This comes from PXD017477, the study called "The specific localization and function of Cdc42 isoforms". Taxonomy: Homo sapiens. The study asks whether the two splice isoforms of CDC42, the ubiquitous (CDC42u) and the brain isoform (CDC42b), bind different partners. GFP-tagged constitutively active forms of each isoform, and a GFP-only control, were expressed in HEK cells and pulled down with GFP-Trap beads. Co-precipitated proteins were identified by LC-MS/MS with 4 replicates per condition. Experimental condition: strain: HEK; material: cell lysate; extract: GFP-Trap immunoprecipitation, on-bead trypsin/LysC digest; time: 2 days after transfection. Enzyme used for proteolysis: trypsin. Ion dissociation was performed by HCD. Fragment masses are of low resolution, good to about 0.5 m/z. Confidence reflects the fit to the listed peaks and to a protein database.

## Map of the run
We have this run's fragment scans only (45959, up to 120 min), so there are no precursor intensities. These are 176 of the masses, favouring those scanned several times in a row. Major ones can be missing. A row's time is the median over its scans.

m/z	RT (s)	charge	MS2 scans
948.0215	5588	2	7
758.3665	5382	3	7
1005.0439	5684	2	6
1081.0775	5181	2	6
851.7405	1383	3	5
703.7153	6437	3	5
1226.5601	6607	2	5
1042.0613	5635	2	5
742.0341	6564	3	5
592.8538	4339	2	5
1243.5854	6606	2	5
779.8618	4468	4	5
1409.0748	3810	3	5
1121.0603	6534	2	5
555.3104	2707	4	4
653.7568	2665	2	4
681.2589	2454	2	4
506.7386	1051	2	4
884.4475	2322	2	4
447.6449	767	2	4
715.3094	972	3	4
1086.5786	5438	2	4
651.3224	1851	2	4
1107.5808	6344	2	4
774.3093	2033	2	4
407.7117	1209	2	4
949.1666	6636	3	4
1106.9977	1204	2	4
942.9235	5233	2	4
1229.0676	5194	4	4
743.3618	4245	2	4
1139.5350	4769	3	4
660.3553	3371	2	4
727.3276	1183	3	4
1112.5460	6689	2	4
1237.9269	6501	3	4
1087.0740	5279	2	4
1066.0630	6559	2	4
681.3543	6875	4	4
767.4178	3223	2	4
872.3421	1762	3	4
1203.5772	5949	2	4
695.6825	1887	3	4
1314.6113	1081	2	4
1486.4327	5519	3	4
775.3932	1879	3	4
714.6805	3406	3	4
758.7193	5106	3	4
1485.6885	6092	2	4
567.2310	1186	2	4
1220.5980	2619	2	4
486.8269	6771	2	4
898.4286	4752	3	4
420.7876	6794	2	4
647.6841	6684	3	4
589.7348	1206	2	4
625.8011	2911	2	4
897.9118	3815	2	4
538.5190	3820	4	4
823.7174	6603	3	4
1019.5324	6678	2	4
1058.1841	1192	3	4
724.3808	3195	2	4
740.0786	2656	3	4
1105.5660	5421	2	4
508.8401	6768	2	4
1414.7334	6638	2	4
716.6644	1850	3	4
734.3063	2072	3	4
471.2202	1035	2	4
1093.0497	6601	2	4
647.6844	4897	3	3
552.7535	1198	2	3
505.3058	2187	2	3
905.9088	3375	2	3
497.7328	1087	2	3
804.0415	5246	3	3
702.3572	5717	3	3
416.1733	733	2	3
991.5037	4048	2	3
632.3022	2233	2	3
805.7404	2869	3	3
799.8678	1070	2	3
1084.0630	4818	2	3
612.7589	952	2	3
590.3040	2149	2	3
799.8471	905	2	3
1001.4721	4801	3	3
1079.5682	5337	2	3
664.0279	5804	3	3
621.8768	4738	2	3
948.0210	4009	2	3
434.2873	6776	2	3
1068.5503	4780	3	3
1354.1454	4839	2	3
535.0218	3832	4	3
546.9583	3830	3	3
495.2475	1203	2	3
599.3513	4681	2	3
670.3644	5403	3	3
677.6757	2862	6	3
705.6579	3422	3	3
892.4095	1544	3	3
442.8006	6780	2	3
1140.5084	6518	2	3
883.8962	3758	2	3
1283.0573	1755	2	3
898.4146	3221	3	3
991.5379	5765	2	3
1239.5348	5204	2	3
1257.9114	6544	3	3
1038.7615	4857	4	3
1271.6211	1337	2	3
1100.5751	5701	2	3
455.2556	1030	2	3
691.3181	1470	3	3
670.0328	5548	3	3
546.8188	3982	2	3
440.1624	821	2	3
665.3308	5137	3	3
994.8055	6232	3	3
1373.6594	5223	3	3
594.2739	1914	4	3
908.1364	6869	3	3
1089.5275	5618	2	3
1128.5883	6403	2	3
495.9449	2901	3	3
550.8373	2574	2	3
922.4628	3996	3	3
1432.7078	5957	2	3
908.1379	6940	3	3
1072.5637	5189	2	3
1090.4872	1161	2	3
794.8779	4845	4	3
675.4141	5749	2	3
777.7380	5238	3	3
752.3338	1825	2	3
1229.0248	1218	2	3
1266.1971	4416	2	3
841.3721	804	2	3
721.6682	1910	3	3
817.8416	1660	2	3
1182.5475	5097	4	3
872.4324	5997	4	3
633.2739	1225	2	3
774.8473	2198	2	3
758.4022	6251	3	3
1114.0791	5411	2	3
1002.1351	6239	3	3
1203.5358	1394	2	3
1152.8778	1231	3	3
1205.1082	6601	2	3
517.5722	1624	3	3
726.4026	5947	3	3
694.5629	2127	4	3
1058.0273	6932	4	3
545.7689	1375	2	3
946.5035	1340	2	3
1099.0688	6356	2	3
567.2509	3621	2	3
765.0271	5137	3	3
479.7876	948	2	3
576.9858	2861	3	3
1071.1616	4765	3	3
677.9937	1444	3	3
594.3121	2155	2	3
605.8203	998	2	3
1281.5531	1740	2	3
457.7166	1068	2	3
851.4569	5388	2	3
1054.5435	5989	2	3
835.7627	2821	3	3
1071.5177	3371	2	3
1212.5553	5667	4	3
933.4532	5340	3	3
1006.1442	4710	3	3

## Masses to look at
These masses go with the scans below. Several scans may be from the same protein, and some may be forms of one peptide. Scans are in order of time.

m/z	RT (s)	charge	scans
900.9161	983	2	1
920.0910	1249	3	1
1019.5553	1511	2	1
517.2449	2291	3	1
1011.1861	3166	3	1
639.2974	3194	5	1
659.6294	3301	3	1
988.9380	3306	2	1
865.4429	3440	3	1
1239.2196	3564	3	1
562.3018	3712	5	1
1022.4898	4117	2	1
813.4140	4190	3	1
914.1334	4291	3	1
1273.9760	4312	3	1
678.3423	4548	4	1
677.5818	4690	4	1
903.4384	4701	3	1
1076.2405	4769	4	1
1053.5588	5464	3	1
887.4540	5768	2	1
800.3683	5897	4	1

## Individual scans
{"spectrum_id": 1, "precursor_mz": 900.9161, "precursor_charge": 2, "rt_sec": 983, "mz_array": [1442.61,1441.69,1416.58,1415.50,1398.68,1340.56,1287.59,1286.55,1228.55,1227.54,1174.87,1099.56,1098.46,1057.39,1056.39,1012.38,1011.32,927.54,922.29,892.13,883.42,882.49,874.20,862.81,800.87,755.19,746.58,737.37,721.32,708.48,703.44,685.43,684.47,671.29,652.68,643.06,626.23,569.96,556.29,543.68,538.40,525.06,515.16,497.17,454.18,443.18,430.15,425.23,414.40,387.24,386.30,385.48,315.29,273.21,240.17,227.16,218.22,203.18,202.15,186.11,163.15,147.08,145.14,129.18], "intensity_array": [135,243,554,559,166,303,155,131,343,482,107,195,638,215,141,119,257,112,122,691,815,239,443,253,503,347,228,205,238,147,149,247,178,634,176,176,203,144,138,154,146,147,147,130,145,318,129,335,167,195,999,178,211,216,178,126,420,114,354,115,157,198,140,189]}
What it could be:
1) SNASTLESHETEEPAAK (near certain, 99%)
From: tRNA (adenine(58)-N(1))-methyltransferase non-catalytic subunit TRM6 (TRMT6, Q9UJA5)
Peaks accounted for: y1-H2O 129.18, y1 147.08, b2 202.15, y2 218.22, b3 273.21, y4 386.30, y4+i 387.24, b5-H2O 443.18, y5-H2O or y9-H2O²⁺ 497.17, y5 515.16, b6-H2O 556.29, y6-H2O 626.23, y12²⁺ 671.29, b7-H2O 685.43, b7 703.44, b13²⁺ 708.48, y13²⁺ 721.32, y15²⁺ 800.87, y8 874.20, precursor-H2O²⁺ 892.13, b9 927.54, y9 1011.32, y9+i 1012.38, b10 1056.39, y10 1098.46, y10+i 1099.56, y11 1227.54, y11+i 1228.55, b12 1286.55, y12 1340.56, b13-NH3 1398.68, b13 1415.50, b13+i 1416.58, y13 1441.69, y13+i 1442.61

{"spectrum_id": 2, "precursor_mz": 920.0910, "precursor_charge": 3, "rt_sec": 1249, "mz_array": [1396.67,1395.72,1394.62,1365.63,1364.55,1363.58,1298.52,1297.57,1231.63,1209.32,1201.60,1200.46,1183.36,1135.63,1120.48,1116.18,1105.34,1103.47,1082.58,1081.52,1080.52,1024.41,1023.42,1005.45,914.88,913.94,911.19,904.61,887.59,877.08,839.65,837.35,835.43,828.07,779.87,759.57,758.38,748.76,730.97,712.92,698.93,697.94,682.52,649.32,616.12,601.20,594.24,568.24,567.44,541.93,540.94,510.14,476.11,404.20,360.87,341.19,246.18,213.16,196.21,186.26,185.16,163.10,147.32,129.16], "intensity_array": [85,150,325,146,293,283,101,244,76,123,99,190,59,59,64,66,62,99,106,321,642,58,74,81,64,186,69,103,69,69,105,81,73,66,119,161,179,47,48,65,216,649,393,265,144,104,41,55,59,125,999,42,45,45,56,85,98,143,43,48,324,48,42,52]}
What it could be:
1) VIQWCTHHKDDPPPPEDDENKEK selected as M+1 (very likely, 90%)
From: S-phase kinase-associated protein 1 (SKP1, P63208)
Peaks accounted for: y1-H2O 129.16, a2 185.16, b2 213.16, b3 341.19, y3 404.20, b9²⁺ 567.44, y11²⁺ 649.32, b11²⁺ 682.52, y12²⁺ 697.94, b12²⁺ 730.97, b13²⁺ 779.87, y15²⁺ 877.08, precursor-H2O³⁺ 913.94, b8 1005.45, y9 1103.47, y19²⁺ 1116.18, b19²⁺ 1120.48, y10 1200.46, y10+i 1201.60, y20²⁺ 1209.32, b10-NH3 1231.63, y11 1297.57, y11+i 1298.52, b11 1363.58, b11+i 1364.55, y12 1394.62, y12+i 1395.72

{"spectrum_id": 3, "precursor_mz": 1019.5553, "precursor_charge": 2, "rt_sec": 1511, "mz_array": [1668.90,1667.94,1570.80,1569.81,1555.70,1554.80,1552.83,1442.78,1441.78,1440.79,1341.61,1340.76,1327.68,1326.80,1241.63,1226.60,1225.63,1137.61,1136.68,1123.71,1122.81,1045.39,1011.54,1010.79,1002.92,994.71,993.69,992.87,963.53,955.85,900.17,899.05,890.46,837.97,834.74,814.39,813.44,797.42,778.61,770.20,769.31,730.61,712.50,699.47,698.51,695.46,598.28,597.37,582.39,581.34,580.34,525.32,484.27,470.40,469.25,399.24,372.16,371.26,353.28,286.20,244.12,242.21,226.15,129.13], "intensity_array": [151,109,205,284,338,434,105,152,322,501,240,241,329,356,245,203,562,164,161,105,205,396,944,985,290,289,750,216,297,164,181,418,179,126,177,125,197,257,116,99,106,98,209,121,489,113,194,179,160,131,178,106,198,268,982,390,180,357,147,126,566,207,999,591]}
What it could be:
1) IKELNNTCEPVVTQPKPK (very likely, 90%)
From: Heat shock protein 105 kDa (HSPH1, Q92598)
Peaks accounted for: y1-H2O 129.13, y2-H2O 226.15, b2 242.21, y2 244.12, b3-H2O 353.28, b3 371.26, y4 469.25, y4+i 470.40, b4 484.27, b5-H2O or y5-NH3 580.34, y5 597.37, b5 598.28, b6-NH3 695.46, y6 698.51, y6+i 699.47, b6 712.50, y7 797.42, b7 813.44, b7+i 814.39, y15²⁺ 834.74, y16²⁺ 899.05, y9 993.69, y9+i 994.71, precursor-H2O²⁺ 1010.79, precursor-NH3²⁺ 1011.54, b9 1045.39, y10 1122.81, y10+i 1123.71, y11 1225.63, y11+i 1226.60, b11 1241.63, y12 1326.80, y12+i 1327.68, b12 1340.76, b12+i 1341.61, y13 1440.79, b14-NH3 1552.83, y14 1554.80, y14+i 1555.70, b14 1569.81, b14+i 1570.80, y15 1667.94

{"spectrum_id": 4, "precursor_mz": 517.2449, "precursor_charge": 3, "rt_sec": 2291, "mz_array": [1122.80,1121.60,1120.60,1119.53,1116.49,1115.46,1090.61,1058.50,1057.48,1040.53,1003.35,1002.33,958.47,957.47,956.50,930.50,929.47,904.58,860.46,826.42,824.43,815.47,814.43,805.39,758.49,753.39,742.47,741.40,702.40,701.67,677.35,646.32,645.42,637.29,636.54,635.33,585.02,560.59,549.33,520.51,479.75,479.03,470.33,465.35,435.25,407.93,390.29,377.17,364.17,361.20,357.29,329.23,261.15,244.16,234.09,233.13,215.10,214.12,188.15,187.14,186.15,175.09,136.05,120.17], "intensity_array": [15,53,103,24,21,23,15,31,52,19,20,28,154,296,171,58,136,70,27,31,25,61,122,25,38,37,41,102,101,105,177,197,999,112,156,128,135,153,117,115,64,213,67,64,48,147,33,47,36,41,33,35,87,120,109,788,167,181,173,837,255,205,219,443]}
What it could be:
1) FICEQDHQNFLR (very likely, 90%)
From: Heat shock protein 105 kDa (HSPH1, Q92598)
Peaks accounted for: F immonium 120.17, y1 175.09, a2 233.13, b2 261.15, b3 364.17, y6²⁺ 407.93, y3 435.25, y7²⁺ 465.35, y4 549.33, y9-H2O²⁺ 585.02, y10²⁺ 645.42, y5 677.35, y11²⁺ 701.67, y6 814.43, y6+i 815.47, y7 929.47, y7+i 930.50, y8 1057.48, y8+i 1058.50, b9 1115.46

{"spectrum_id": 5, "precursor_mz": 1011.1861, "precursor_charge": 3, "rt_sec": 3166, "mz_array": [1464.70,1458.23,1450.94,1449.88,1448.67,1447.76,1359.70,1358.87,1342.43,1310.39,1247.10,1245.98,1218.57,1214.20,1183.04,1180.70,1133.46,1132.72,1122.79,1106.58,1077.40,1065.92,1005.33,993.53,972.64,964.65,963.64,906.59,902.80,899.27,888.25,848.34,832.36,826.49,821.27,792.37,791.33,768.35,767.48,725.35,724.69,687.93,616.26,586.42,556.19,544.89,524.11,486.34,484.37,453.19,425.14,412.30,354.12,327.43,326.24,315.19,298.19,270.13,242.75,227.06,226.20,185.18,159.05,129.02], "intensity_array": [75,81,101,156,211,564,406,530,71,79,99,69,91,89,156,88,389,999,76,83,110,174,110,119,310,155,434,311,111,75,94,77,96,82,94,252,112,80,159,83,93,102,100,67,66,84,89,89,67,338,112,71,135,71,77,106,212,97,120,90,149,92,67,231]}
What it could be: no confident match

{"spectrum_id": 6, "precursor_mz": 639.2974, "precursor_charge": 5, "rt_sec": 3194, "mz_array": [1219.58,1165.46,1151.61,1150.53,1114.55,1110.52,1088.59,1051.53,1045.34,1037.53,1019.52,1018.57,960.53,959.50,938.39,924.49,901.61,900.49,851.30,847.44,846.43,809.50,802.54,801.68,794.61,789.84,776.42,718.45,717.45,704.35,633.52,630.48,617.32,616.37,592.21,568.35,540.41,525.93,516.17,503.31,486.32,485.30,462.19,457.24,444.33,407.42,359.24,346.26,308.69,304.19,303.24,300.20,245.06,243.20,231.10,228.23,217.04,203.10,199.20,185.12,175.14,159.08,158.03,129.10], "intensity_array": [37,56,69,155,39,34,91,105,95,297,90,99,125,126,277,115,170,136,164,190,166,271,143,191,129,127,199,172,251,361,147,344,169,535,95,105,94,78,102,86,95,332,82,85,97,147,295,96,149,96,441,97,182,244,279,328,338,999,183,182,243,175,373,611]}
What it could be:
1) MVDENCVGFDHTVKPVSDMELETPTDKR (very likely, 90%)
From: Multifunctional protein CAD (CAD, P27708)
Peaks accounted for: y1 175.14, a2 203.10, b2 231.10, y2 303.24, y5²⁺ 308.69, b3 346.26, y6²⁺ 359.24, b4-H2O 457.24, b14³⁺ 525.93, y5 616.37, y5+i 617.32, y6 717.45, y21³⁺ 801.68, y14²⁺ 809.50, y7 846.43, y8 959.50, y9 1088.59, b10 1110.52, y10 1219.58

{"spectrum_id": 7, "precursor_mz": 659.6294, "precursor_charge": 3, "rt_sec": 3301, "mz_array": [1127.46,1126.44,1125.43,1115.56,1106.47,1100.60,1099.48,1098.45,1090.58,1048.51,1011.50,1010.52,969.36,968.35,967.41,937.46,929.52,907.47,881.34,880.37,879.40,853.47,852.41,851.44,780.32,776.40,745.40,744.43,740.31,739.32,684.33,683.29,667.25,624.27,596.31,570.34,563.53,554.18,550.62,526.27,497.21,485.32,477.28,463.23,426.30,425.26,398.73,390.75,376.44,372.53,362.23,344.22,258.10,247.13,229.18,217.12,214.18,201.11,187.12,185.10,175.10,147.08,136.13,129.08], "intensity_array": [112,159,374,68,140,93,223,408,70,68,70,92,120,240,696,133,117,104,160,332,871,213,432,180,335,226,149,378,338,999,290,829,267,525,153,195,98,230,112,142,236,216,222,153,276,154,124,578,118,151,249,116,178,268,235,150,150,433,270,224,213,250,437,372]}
What it could be:
1) IACHEEPVMDLDFDSQK (very likely, 90%)
From: Guanine nucleotide-binding protein subunit beta-like protein 1 (GNB1L, Q9BYB4)
Peaks accounted for: y1-H2O 129.08, y1 147.08, b2 185.10, y2-NH3 258.10, y3-H2O 344.22, y3 362.23, b7²⁺ 390.75, b4 425.26, y4 477.28, a5 526.27, b5 554.18, b10²⁺ 563.53, y5 624.27, b6 683.29, b6+i 684.33, y6 739.32, y6+i 740.31, b7 780.32, y7 852.41, y7+i 853.47, b8 879.40, b8+i 880.37, y8 967.41, y8+i 968.35, b9 1010.52, b9+i 1011.50, y9 1098.45, y9+i 1099.48, b10 1125.43, b10+i 1126.44

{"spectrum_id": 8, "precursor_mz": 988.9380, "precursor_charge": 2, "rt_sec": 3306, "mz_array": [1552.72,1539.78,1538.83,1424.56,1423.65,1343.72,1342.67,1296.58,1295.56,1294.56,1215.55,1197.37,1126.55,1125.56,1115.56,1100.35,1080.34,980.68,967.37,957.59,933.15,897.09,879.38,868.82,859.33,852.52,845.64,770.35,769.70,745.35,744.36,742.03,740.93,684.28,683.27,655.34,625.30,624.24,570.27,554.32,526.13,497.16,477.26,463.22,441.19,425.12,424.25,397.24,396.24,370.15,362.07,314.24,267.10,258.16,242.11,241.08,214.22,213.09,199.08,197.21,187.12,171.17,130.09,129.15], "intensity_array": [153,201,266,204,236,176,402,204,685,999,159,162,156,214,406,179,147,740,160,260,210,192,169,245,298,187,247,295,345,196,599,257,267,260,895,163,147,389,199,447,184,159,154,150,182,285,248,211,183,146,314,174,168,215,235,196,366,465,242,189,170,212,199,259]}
The same neutral mass as scan 7, at another charge and at about the same time. The peaks in common include that scan's b5, b6, b8, b10, y3, y4, y5 and y8.
What it could be:
1) IACHEEPVMDLDFDSQK (very likely, 90%)
From: Guanine nucleotide-binding protein subunit beta-like protein 1 (GNB1L, Q9BYB4)
Peaks accounted for: y2-NH3 258.16, y3 362.07, a4 397.24, b4 425.12, y4 477.26, a5 526.13, b5 554.32, y5 624.24, y5+i 625.30, b6 683.27, b6+i 684.28, b8 879.38, y15²⁺ 897.09, y8 967.37, b10 1125.56, b10+i 1126.55, y10 1197.37, y11 1294.56, y11+i 1295.56, y12 1423.65, y12+i 1424.56, y13 1552.72

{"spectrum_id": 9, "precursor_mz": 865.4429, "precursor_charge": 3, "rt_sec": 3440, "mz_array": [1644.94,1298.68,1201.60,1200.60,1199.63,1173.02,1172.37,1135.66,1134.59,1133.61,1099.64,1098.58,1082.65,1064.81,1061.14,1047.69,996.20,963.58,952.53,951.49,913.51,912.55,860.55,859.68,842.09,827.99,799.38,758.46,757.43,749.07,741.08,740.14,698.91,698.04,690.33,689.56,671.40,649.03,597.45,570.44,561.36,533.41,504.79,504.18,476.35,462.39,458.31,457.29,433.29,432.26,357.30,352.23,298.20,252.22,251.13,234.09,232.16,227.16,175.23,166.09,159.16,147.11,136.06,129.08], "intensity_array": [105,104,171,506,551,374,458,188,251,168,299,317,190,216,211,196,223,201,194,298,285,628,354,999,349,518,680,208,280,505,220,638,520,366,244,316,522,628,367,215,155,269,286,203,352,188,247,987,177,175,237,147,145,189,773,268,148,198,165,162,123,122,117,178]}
What it could be:
1) RAVTTLDGHGGQCVTWLQTLPQGR (very likely, 90%)
From: Guanine nucleotide-binding protein subunit beta-like protein 1 (GNB1L, Q9BYB4)
Peaks accounted for: a1 129.08, W immonium 159.16, y1 175.23, y2 232.16, y4 457.29, y4+i 458.31, b9²⁺ 476.35, b10²⁺ 504.79, b11²⁺ 533.41, y5 570.44, b12²⁺ 597.45, b13²⁺ 649.03, y6 671.40, y19³⁺ or b14-H2O²⁺ 689.56, b14²⁺ 698.04, b15²⁺ 749.07, b7 757.43, y7 799.38, b16²⁺ 842.09, precursor-H2O³⁺ 859.68, y8 912.55, y8+i 913.51, b9 951.49, b9+i 952.53, y9 1098.58, y21²⁺ 1134.59, y10 1199.63, y10+i 1200.60, y11 1298.68

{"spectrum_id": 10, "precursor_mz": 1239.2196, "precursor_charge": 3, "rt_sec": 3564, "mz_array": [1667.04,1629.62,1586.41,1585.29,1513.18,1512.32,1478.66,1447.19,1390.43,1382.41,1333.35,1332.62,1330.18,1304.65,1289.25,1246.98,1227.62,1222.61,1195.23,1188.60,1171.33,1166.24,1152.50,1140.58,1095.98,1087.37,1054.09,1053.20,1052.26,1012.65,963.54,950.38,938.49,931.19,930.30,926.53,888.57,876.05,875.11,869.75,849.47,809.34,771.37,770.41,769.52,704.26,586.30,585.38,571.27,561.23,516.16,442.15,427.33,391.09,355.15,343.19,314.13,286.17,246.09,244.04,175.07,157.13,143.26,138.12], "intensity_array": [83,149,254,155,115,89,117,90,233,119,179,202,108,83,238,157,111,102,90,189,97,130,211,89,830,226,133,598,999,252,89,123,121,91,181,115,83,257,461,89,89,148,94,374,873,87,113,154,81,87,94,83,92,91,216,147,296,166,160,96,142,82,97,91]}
What it could be:
1) VADSSSFDEDSSDALSPEQPASHESQGSVPSPLEAR (very likely, 90%)
From: Myocardin-related transcription factor A (MRTFA, Q969V6)
Peaks accounted for: a2 143.26, y1-H2O 157.13, y1 175.07, y2 246.09, b3 286.17, b4-H2O 355.15, b5-H2O 442.15, y5 585.38, y7 769.52, y7+i 770.41, b8 809.34, y17²⁺ 875.11, y26³⁺ 888.57, b9 or y9-NH3 938.49, y10 1012.65, y20²⁺ 1052.26, y21²⁺ 1095.98, y11 or b11 1140.58, y22²⁺ 1152.50, y12 or b12 1227.62, y26²⁺ 1332.62, y30²⁺ 1585.29

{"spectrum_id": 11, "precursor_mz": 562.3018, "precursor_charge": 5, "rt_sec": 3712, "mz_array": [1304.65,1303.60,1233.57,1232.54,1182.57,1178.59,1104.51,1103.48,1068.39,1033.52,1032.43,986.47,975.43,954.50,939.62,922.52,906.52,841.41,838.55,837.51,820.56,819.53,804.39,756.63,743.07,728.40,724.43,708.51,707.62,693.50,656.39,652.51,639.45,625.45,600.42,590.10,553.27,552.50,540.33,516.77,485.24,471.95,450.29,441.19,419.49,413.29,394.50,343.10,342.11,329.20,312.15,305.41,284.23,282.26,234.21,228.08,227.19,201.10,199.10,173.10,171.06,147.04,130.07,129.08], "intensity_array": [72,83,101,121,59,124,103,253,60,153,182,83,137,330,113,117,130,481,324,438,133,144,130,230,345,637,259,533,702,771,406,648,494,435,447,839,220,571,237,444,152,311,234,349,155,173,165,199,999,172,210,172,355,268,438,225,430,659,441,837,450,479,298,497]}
What it could be:
1) KKPALVSIPEDVVQAEAGGMHTVCLSK (very likely, 90%)
From: Regulator of chromosome condensation (RCC1, P18754)
Peaks accounted for: y1-H2O or b2²⁺ 129.08, y1 147.04, y2 234.21, y3-H2O 329.20, y7²⁺ 394.50, b8²⁺ 419.49, y4 450.29, y10²⁺ 516.77, y11²⁺ 552.50, b11²⁺ 590.10, y18³⁺ 625.45, b12²⁺ 639.45, y13²⁺ 652.51, b7 724.43, b8-H2O 819.53, b8 837.51, a9 906.52, y9 975.43, y19²⁺ 986.47, y10 1032.43, y11 1103.48, y11+i 1104.51, b11 1178.59, y12 1232.54, y12+i 1233.57, y13 1303.60, y13+i 1304.65

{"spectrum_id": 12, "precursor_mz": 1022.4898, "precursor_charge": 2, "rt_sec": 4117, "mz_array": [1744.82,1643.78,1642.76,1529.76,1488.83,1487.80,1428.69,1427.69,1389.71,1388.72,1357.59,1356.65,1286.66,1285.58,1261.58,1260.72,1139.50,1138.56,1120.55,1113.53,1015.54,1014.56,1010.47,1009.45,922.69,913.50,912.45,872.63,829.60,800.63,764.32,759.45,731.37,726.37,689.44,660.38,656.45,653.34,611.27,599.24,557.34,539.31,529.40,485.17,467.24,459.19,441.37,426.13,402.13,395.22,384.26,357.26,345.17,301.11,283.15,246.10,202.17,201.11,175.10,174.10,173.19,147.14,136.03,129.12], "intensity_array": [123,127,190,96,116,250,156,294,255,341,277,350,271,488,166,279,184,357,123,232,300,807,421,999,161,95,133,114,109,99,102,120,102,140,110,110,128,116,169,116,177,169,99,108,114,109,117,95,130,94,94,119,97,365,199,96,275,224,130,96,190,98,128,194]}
What it could be:
1) NSVTGGTAAFEPSVDYCVVK (very likely, 90%)
From: Multifunctional protein CAD (CAD, P27708)
Peaks accounted for: y1-H2O 129.12, Y immonium 136.03, y1 147.14, b2 202.17, y2 246.10, b3-H2O 283.15, b3 301.11, y3 345.17, b4-H2O 384.26, b4 402.13, b5 459.19, b7-H2O 599.24, y5 611.27, a8 660.38, y6 726.37, a9 731.37, b9 759.45, y17²⁺ 872.63, y8 912.45, y8+i 913.50, y9 1009.45, y9+i 1010.47, y10-H2O 1120.55, y10 1138.56, y10+i 1139.50, y11 1285.58, y11+i 1286.66, y12 1356.65, y12+i 1357.59, y13 1427.69, y13+i 1428.69, y16 1642.76, y16+i 1643.78

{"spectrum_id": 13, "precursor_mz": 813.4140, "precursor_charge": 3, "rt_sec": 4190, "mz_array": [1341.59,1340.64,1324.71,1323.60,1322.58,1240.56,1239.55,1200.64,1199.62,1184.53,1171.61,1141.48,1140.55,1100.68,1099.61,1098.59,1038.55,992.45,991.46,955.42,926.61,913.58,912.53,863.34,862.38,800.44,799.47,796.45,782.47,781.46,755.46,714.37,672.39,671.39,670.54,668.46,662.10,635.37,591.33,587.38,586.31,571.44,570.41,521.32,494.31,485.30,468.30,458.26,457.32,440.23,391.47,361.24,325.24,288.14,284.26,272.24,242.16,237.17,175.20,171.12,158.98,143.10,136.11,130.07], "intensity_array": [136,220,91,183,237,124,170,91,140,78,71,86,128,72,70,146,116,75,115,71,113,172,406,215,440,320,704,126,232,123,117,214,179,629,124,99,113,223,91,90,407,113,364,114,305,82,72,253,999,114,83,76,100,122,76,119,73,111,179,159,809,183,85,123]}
Compared with scan 9, the neutral mass is about 156.09 Da lighter. The peaks in common include scan 9's y1, y4, y5, y6, y7, y8, y9 and y10.
What it could be:
1) AVTTLDGHGGQCVTWLQTLPQGR (very likely, 90%)
From: Guanine nucleotide-binding protein subunit beta-like protein 1 (GNB1L, Q9BYB4)
Peaks accounted for: a2 143.10, W immonium 158.98, b2 171.12, y1 175.20, b3 272.24, y4-NH3 440.23, y4 457.32, y4+i 458.26, b5-H2O 468.30, y5 570.41, y5+i 571.44, y6 671.39, y6+i 672.39, y7-H2O 781.46, y7-NH3 782.47, y7 799.47, y7+i 800.44, y8 912.53, y8+i 913.58, b19²⁺ 991.46, y9 1098.59, y9+i 1099.61, b12 1140.55, b12+i 1141.48, y22²⁺ 1184.53, y10 1199.62, y10+i 1200.64, b13 1239.55, b13+i 1240.56, b14-H2O 1322.58, b14-H2O+i 1323.60, b14 1340.64, b14+i 1341.59

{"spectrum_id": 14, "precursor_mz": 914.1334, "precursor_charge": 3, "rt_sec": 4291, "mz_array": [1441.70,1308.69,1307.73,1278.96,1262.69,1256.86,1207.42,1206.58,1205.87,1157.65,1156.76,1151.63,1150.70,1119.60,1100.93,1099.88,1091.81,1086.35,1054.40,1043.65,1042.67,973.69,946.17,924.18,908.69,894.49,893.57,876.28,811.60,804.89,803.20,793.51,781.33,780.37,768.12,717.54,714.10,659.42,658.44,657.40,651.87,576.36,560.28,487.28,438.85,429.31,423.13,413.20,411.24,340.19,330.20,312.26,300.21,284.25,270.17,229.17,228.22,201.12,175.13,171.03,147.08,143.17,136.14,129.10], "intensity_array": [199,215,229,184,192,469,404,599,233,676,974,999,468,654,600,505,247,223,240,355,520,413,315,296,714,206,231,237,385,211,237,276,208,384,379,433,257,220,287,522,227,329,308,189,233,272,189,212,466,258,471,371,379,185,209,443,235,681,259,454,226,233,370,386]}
What it could be:
1) DLTVLDHTRPTALTSPELSSWSASR (near certain, 99%)
From: Lysine-specific demethylase 4B (KDM4B, O94953)
Peaks accounted for: y1 175.13, a2 201.12, b2 229.17, b3 330.20, b4-H2O 411.24, b4 429.31, y10²⁺ 560.28, b12-H2O²⁺ 651.87, b6 657.40, b6+i 658.44, b13²⁺ 717.54, b14²⁺ 768.12, y7 780.37, y7+i 781.33, b15²⁺ 811.60, y8 893.57, y19²⁺ 1042.67, y20²⁺ 1099.88, y10 1119.60, y21²⁺ 1156.76, y11 1206.58, y11+i 1207.42, y23²⁺ 1256.86, y12 1307.73, y12+i 1308.69

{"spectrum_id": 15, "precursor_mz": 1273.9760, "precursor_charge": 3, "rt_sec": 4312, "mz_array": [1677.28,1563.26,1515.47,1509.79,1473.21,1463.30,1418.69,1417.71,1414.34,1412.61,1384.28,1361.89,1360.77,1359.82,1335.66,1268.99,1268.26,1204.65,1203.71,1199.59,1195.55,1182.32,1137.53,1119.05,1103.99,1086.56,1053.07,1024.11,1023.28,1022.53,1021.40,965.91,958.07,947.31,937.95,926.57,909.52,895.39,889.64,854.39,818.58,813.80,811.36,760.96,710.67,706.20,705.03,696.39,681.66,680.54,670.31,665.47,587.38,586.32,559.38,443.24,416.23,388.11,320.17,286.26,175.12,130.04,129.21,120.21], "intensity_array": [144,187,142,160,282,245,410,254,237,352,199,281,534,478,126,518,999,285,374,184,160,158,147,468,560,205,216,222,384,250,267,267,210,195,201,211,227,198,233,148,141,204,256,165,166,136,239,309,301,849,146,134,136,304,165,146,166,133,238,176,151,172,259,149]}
What it could be:
1) GDFFPPERPQQLPHGLGGIGMGLGPGGQPIDANHLNK selected as M+1 (long shot, 25%)
2) GDFFPPERPQQLPHGLGGIGMGLGPGGQ[Deamidated]PIDANHLNK (long shot, 10%)
From: Heterogeneous nuclear ribonucleoprotein M (HNRNPM, P52272), if the peptide is right
Fragments explained for the leading candidate: b3 320.17, b10²⁺ 586.32, y6 696.39, y7 811.36, b17²⁺ 937.95, b18²⁺ or b29³⁺ 965.91, y9 1021.40, b33³⁺ 1103.99, y25-NH3²⁺ or y25-H2O²⁺ 1195.55, b27²⁺ 1335.66, y13 1360.77, y13+i 1361.89, b12 1412.61, y14 1417.71, b13 1509.79, y30²⁺ 1515.47, y33²⁺ 1677.28

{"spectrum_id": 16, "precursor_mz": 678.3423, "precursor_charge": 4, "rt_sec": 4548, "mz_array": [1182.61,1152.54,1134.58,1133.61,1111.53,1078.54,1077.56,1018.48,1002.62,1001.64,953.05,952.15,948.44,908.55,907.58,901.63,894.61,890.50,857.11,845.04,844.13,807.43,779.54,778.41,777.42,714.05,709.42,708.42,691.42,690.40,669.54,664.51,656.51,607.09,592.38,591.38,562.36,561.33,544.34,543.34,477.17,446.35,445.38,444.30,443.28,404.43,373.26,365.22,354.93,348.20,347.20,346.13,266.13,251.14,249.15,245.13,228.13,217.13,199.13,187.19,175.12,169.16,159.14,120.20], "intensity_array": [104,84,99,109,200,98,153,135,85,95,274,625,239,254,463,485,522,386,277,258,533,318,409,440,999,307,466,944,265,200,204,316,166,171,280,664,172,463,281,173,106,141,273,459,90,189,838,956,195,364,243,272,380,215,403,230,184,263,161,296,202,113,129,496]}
What it could be: no peptide assigned

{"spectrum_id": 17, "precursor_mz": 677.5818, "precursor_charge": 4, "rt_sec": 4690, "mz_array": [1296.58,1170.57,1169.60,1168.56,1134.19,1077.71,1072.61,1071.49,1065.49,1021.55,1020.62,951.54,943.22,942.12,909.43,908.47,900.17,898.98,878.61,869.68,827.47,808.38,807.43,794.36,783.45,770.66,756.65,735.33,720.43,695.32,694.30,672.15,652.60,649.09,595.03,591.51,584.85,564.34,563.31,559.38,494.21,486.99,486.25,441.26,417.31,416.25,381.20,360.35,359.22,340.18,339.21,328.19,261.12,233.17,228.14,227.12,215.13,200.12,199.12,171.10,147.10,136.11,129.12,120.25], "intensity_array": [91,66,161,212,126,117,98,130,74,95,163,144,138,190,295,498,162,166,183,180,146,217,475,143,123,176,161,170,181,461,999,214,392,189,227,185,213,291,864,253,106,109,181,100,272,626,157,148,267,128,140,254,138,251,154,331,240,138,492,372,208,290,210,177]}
What it could be:
1) TPELNLDQFHDKTPYTIMFGPDK (near certain, 99%)
From: Calnexin (CANX, P27824)
Peaks accounted for: F immonium 120.25, y1-H2O 129.12, Y immonium 136.11, y1 147.10, a2 171.10, b2 199.12, b3 328.19, y3 359.22, y4 416.25, b4 441.26, y5 563.31, y5+i 564.34, y10²⁺ 584.85, y6 694.30, y6+i 695.32, y19³⁺ or y13²⁺ 756.65, b13²⁺ 770.66, b7 783.45, y20³⁺ 794.36, y7 807.43, y7+i 808.38, y22³⁺ 869.68, y15²⁺ 898.98, y8 908.47, y8+i 909.43, b16-H2O²⁺ 942.12, y17²⁺ 1020.62, y9 1071.49, y9+i 1072.61, y19²⁺ 1134.19, y10 1168.56, y10+i 1169.60

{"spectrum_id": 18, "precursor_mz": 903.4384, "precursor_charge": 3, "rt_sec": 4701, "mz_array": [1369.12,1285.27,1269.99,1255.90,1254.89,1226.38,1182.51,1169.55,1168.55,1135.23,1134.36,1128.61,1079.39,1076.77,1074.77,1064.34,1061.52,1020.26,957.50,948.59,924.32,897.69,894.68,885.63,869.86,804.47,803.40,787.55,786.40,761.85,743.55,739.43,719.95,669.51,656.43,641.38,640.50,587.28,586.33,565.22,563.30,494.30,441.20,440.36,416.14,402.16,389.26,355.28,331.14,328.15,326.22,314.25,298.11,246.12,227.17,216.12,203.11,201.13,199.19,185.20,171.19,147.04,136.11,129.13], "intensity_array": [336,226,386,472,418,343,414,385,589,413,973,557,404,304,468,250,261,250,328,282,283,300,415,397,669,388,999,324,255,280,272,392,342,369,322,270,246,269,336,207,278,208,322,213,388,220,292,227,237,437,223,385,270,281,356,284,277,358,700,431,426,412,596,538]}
Relative to scan 17, this peptide measures about 1.00 Da heavier. Recurring here: scan 17's b4, y1, y4, y5, y10, y17²⁺, y19²⁺ and y22³⁺.
What it could be:
1) TPELN[Deamidated]LDQFHDKTPYTIMFGPDK (toss-up, 50%)
2) TPELNLDQFHDKTPYTIMFGPDK selected as M+1 (toss-up, 40%)
3) TPELNLDQ[Deamidated]FHDKTPYTIMFGPDK (long shot, 5%)
From: Calnexin (CANX, P27824)
Fragments explained for the leading candidate: y1-H2O 129.13, Y immonium 136.11, y1 147.04, a2 171.19, b2 199.19, b3 328.15, y4 416.14, b4 441.20, y5 563.30, a6 641.38, b11²⁺ 656.43, b6 669.51, b13-H2O²⁺ 761.85, y22³⁺ 869.86, precursor-H2O³⁺ 897.69, y17²⁺ 1020.26, y18²⁺ 1076.77, y19²⁺ 1134.36, y10 1168.55, y10+i 1169.55, y21²⁺ 1255.90

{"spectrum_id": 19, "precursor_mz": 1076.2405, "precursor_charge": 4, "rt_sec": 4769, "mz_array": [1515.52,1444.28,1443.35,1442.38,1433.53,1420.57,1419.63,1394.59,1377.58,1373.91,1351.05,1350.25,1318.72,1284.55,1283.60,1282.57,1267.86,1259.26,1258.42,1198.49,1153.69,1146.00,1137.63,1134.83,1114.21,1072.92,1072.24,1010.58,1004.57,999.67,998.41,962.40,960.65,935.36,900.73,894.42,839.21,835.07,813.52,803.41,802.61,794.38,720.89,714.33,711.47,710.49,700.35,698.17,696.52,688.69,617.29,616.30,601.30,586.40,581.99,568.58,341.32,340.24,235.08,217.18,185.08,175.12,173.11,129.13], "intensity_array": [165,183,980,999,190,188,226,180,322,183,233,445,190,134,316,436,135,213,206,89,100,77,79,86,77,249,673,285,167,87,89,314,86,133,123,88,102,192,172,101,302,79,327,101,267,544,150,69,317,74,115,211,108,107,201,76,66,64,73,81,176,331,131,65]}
What it could be:
1) RSAAEMYGSVTEHPSPSPLLSSSFDLDYDFQRDYYDR (very likely, 90%)
From: Heterogeneous nuclear ribonucleoproteins C1/C2 (HNRNPC, P07910)
Peaks accounted for: a1 129.13, y1 175.12, y8²⁺ 581.99, y4 616.30, b13²⁺ 710.49, y5-NH3 714.33, y10²⁺ 720.89, b15²⁺ 802.61, y20³⁺ 839.21, b17²⁺ 894.42, y22³⁺ 900.73, b9-H2O 935.36, y7-NH3 998.41, b19²⁺ 999.67, y20²⁺ 1258.42, b12 1282.57, b12+i 1283.60, y22²⁺ 1350.25, b13 1419.63, b13+i 1420.57, y24²⁺ 1442.38

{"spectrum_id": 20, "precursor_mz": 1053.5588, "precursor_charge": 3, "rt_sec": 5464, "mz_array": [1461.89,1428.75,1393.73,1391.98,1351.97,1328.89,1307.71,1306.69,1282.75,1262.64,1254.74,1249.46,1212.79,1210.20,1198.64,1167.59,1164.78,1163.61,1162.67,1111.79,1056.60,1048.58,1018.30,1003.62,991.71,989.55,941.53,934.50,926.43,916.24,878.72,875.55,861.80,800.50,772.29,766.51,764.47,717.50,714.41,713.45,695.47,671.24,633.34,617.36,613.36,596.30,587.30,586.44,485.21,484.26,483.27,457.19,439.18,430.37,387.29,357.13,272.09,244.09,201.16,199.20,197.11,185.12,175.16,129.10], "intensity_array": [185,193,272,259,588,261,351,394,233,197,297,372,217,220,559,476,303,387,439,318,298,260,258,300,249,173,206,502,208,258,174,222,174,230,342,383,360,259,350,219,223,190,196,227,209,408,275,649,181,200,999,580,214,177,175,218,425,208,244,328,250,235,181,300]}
What it could be:
1) NTKLPPLPGSGSILENFSGSGGGGPAGLLPNPR (near certain, 99%)
From: Zinc finger protein GLI2 (GLI2, P10070)
Peaks accounted for: y1 175.16, y2 272.09, b4-H2O 439.18, b4 457.19, y4 483.27, y4+i 484.26, y5 596.30, b6-H2O 633.34, b7 764.47, y7 766.51, y9 934.50, y11 1048.58, y13 1162.67, y13+i 1163.61, y14 1249.46, y27²⁺ 1254.74, b13 1262.64, y15 1306.69, y15+i 1307.71, y29²⁺ 1351.97, y16 1393.73

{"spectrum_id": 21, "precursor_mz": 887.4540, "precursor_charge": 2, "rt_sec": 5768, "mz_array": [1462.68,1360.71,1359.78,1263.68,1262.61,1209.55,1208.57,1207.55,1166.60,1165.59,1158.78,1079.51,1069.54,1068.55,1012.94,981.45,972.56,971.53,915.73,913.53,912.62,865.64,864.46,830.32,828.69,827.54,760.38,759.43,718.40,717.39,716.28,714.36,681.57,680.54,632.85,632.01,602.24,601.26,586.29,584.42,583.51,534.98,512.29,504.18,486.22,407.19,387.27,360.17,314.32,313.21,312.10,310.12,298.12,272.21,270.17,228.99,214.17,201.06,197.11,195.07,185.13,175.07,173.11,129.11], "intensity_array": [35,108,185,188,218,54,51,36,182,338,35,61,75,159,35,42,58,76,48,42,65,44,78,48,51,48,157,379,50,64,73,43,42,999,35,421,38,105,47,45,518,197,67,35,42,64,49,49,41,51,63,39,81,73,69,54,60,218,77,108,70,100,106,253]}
What it could be:
1) [+42.0106]-TAPCPPPPPDPQFVLR (very likely, 90%)
From: Guanine nucleotide-binding protein subunit beta-like protein 1 (GNB1L, Q9BYB4)
Peaks accounted for: y1 175.07, b2-H2O 197.11, y2-H2O 270.17, b3 312.10, y3 387.27, y8²⁺ 486.22, b5 512.29, y9²⁺ 534.98, y10²⁺ 583.51, y11²⁺ 632.01, y12²⁺ 680.54, y6 759.43, y6+i 760.38, y8 971.53, y8+i 972.56, y9 1068.55, y9+i 1069.54, y10 1165.59, y10+i 1166.60, y11 1262.61, y11+i 1263.68, y12 1359.78, y12+i 1360.71, y13 1462.68

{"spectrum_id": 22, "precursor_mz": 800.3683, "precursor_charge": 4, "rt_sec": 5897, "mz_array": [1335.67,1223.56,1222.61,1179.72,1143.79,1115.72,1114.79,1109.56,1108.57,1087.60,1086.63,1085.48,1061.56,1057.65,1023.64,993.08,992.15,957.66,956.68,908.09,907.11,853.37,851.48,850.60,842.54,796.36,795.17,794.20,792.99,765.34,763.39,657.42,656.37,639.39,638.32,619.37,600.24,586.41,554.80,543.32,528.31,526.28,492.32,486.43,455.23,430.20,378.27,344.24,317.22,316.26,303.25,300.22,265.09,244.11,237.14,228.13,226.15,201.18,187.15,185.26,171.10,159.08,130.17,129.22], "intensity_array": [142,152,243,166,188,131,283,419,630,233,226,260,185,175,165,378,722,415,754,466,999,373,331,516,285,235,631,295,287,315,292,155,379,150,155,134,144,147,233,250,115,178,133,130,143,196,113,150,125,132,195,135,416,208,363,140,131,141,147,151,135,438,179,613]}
What it could be:
1) QDVEALWENMAVIDCFASDHAPHTLEEK (very likely, 90%)
From: Multifunctional protein CAD (CAD, P27708)
Peaks accounted for: y1-H2O 129.22, W immonium 159.08, b2-H2O 226.15, b2 244.11, b4-NH3 455.23, b8²⁺ 486.43, b5-NH3 526.28, b5 543.32, y5 619.37, b6-H2O or y17³⁺ 638.32, b6 656.37, b6+i 657.42, y14²⁺ 792.99, b7 842.54, y15²⁺ 850.60, y7 853.37, y16²⁺ 907.11, y17²⁺ 956.68, y18²⁺ 992.15, y19²⁺ 1057.65, y9 1061.56, b9 1085.48, b9+i 1086.63, y20²⁺ 1114.79

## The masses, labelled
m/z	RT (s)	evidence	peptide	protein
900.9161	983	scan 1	SNASTLESHETEEPAAK	TRMT6
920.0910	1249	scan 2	VIQWCTHHKDDPPPPEDDENKEK selected as M+1	SKP1
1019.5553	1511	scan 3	IKELNNTCEPVVTQPKPK	HSPH1
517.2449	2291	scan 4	FICEQDHQNFLR	HSPH1
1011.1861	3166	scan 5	no label	-
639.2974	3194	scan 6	MVDENCVGFDHTVKPVSDMELETPTDKR	CAD
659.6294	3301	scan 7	IACHEEPVMDLDFDSQK	GNB1L
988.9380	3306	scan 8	IACHEEPVMDLDFDSQK	GNB1L
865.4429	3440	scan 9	RAVTTLDGHGGQCVTWLQTLPQGR	GNB1L
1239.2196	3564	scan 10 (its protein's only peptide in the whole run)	VADSSSFDEDSSDALSPEQPASHESQGSVPSPLEAR	MRTFA (rests on one peptide)
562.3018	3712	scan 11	KKPALVSIPEDVVQAEAGGMHTVCLSK	RCC1
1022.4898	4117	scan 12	NSVTGGTAAFEPSVDYCVVK	CAD
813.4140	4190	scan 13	AVTTLDGHGGQCVTWLQTLPQGR	GNB1L
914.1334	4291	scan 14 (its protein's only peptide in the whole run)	DLTVLDHTRPTALTSPELSSWSASR	KDM4B (rests on one peptide)
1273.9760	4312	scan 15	GDFFPPERPQQLPHGLGGIGMGLGPGGQPIDANHLNK selected as M+1 (only a guess)	HNRNPM, if the peptide is right
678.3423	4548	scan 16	no label	-
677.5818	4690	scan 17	TPELNLDQFHDKTPYTIMFGPDK	CANX
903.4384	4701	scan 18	TPELN[Deamidated]LDQFHDKTPYTIMFGPDK (modification uncertain)	CANX
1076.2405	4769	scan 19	RSAAEMYGSVTEHPSPSPLLSSSFDLDYDFQRDYYDR	HNRNPC
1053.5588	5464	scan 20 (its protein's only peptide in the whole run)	NTKLPPLPGSGSILENFSGSGGGGPAGLLPNPR	GLI2 (rests on one peptide)
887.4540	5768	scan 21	[+42.0106]-TAPCPPPPPDPQFVLR	GNB1L
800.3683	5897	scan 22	QDVEALWENMAVIDCFASDHAPHTLEEK	CAD

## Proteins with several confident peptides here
- Scans 3 and 4: 2 peptides of Heat shock protein 105 kDa (HSPH1, Q92598). These scans cover residues 656-667 and 789-806 of its 858 residues.
- Scans 6, 12 and 22: 3 peptides of Multifunctional protein CAD (CAD, P27708). These scans cover residues 720-739, 782-809 and 1668-1695 of its 2225 residues.
- Scans 7, 8, 9, 13 and 21: 4 peptides of Guanine nucleotide-binding protein subunit beta-like protein 1 (GNB1L, Q9BYB4). These scans cover residues 2-17, 58-81 and 204-220 of its 327 residues.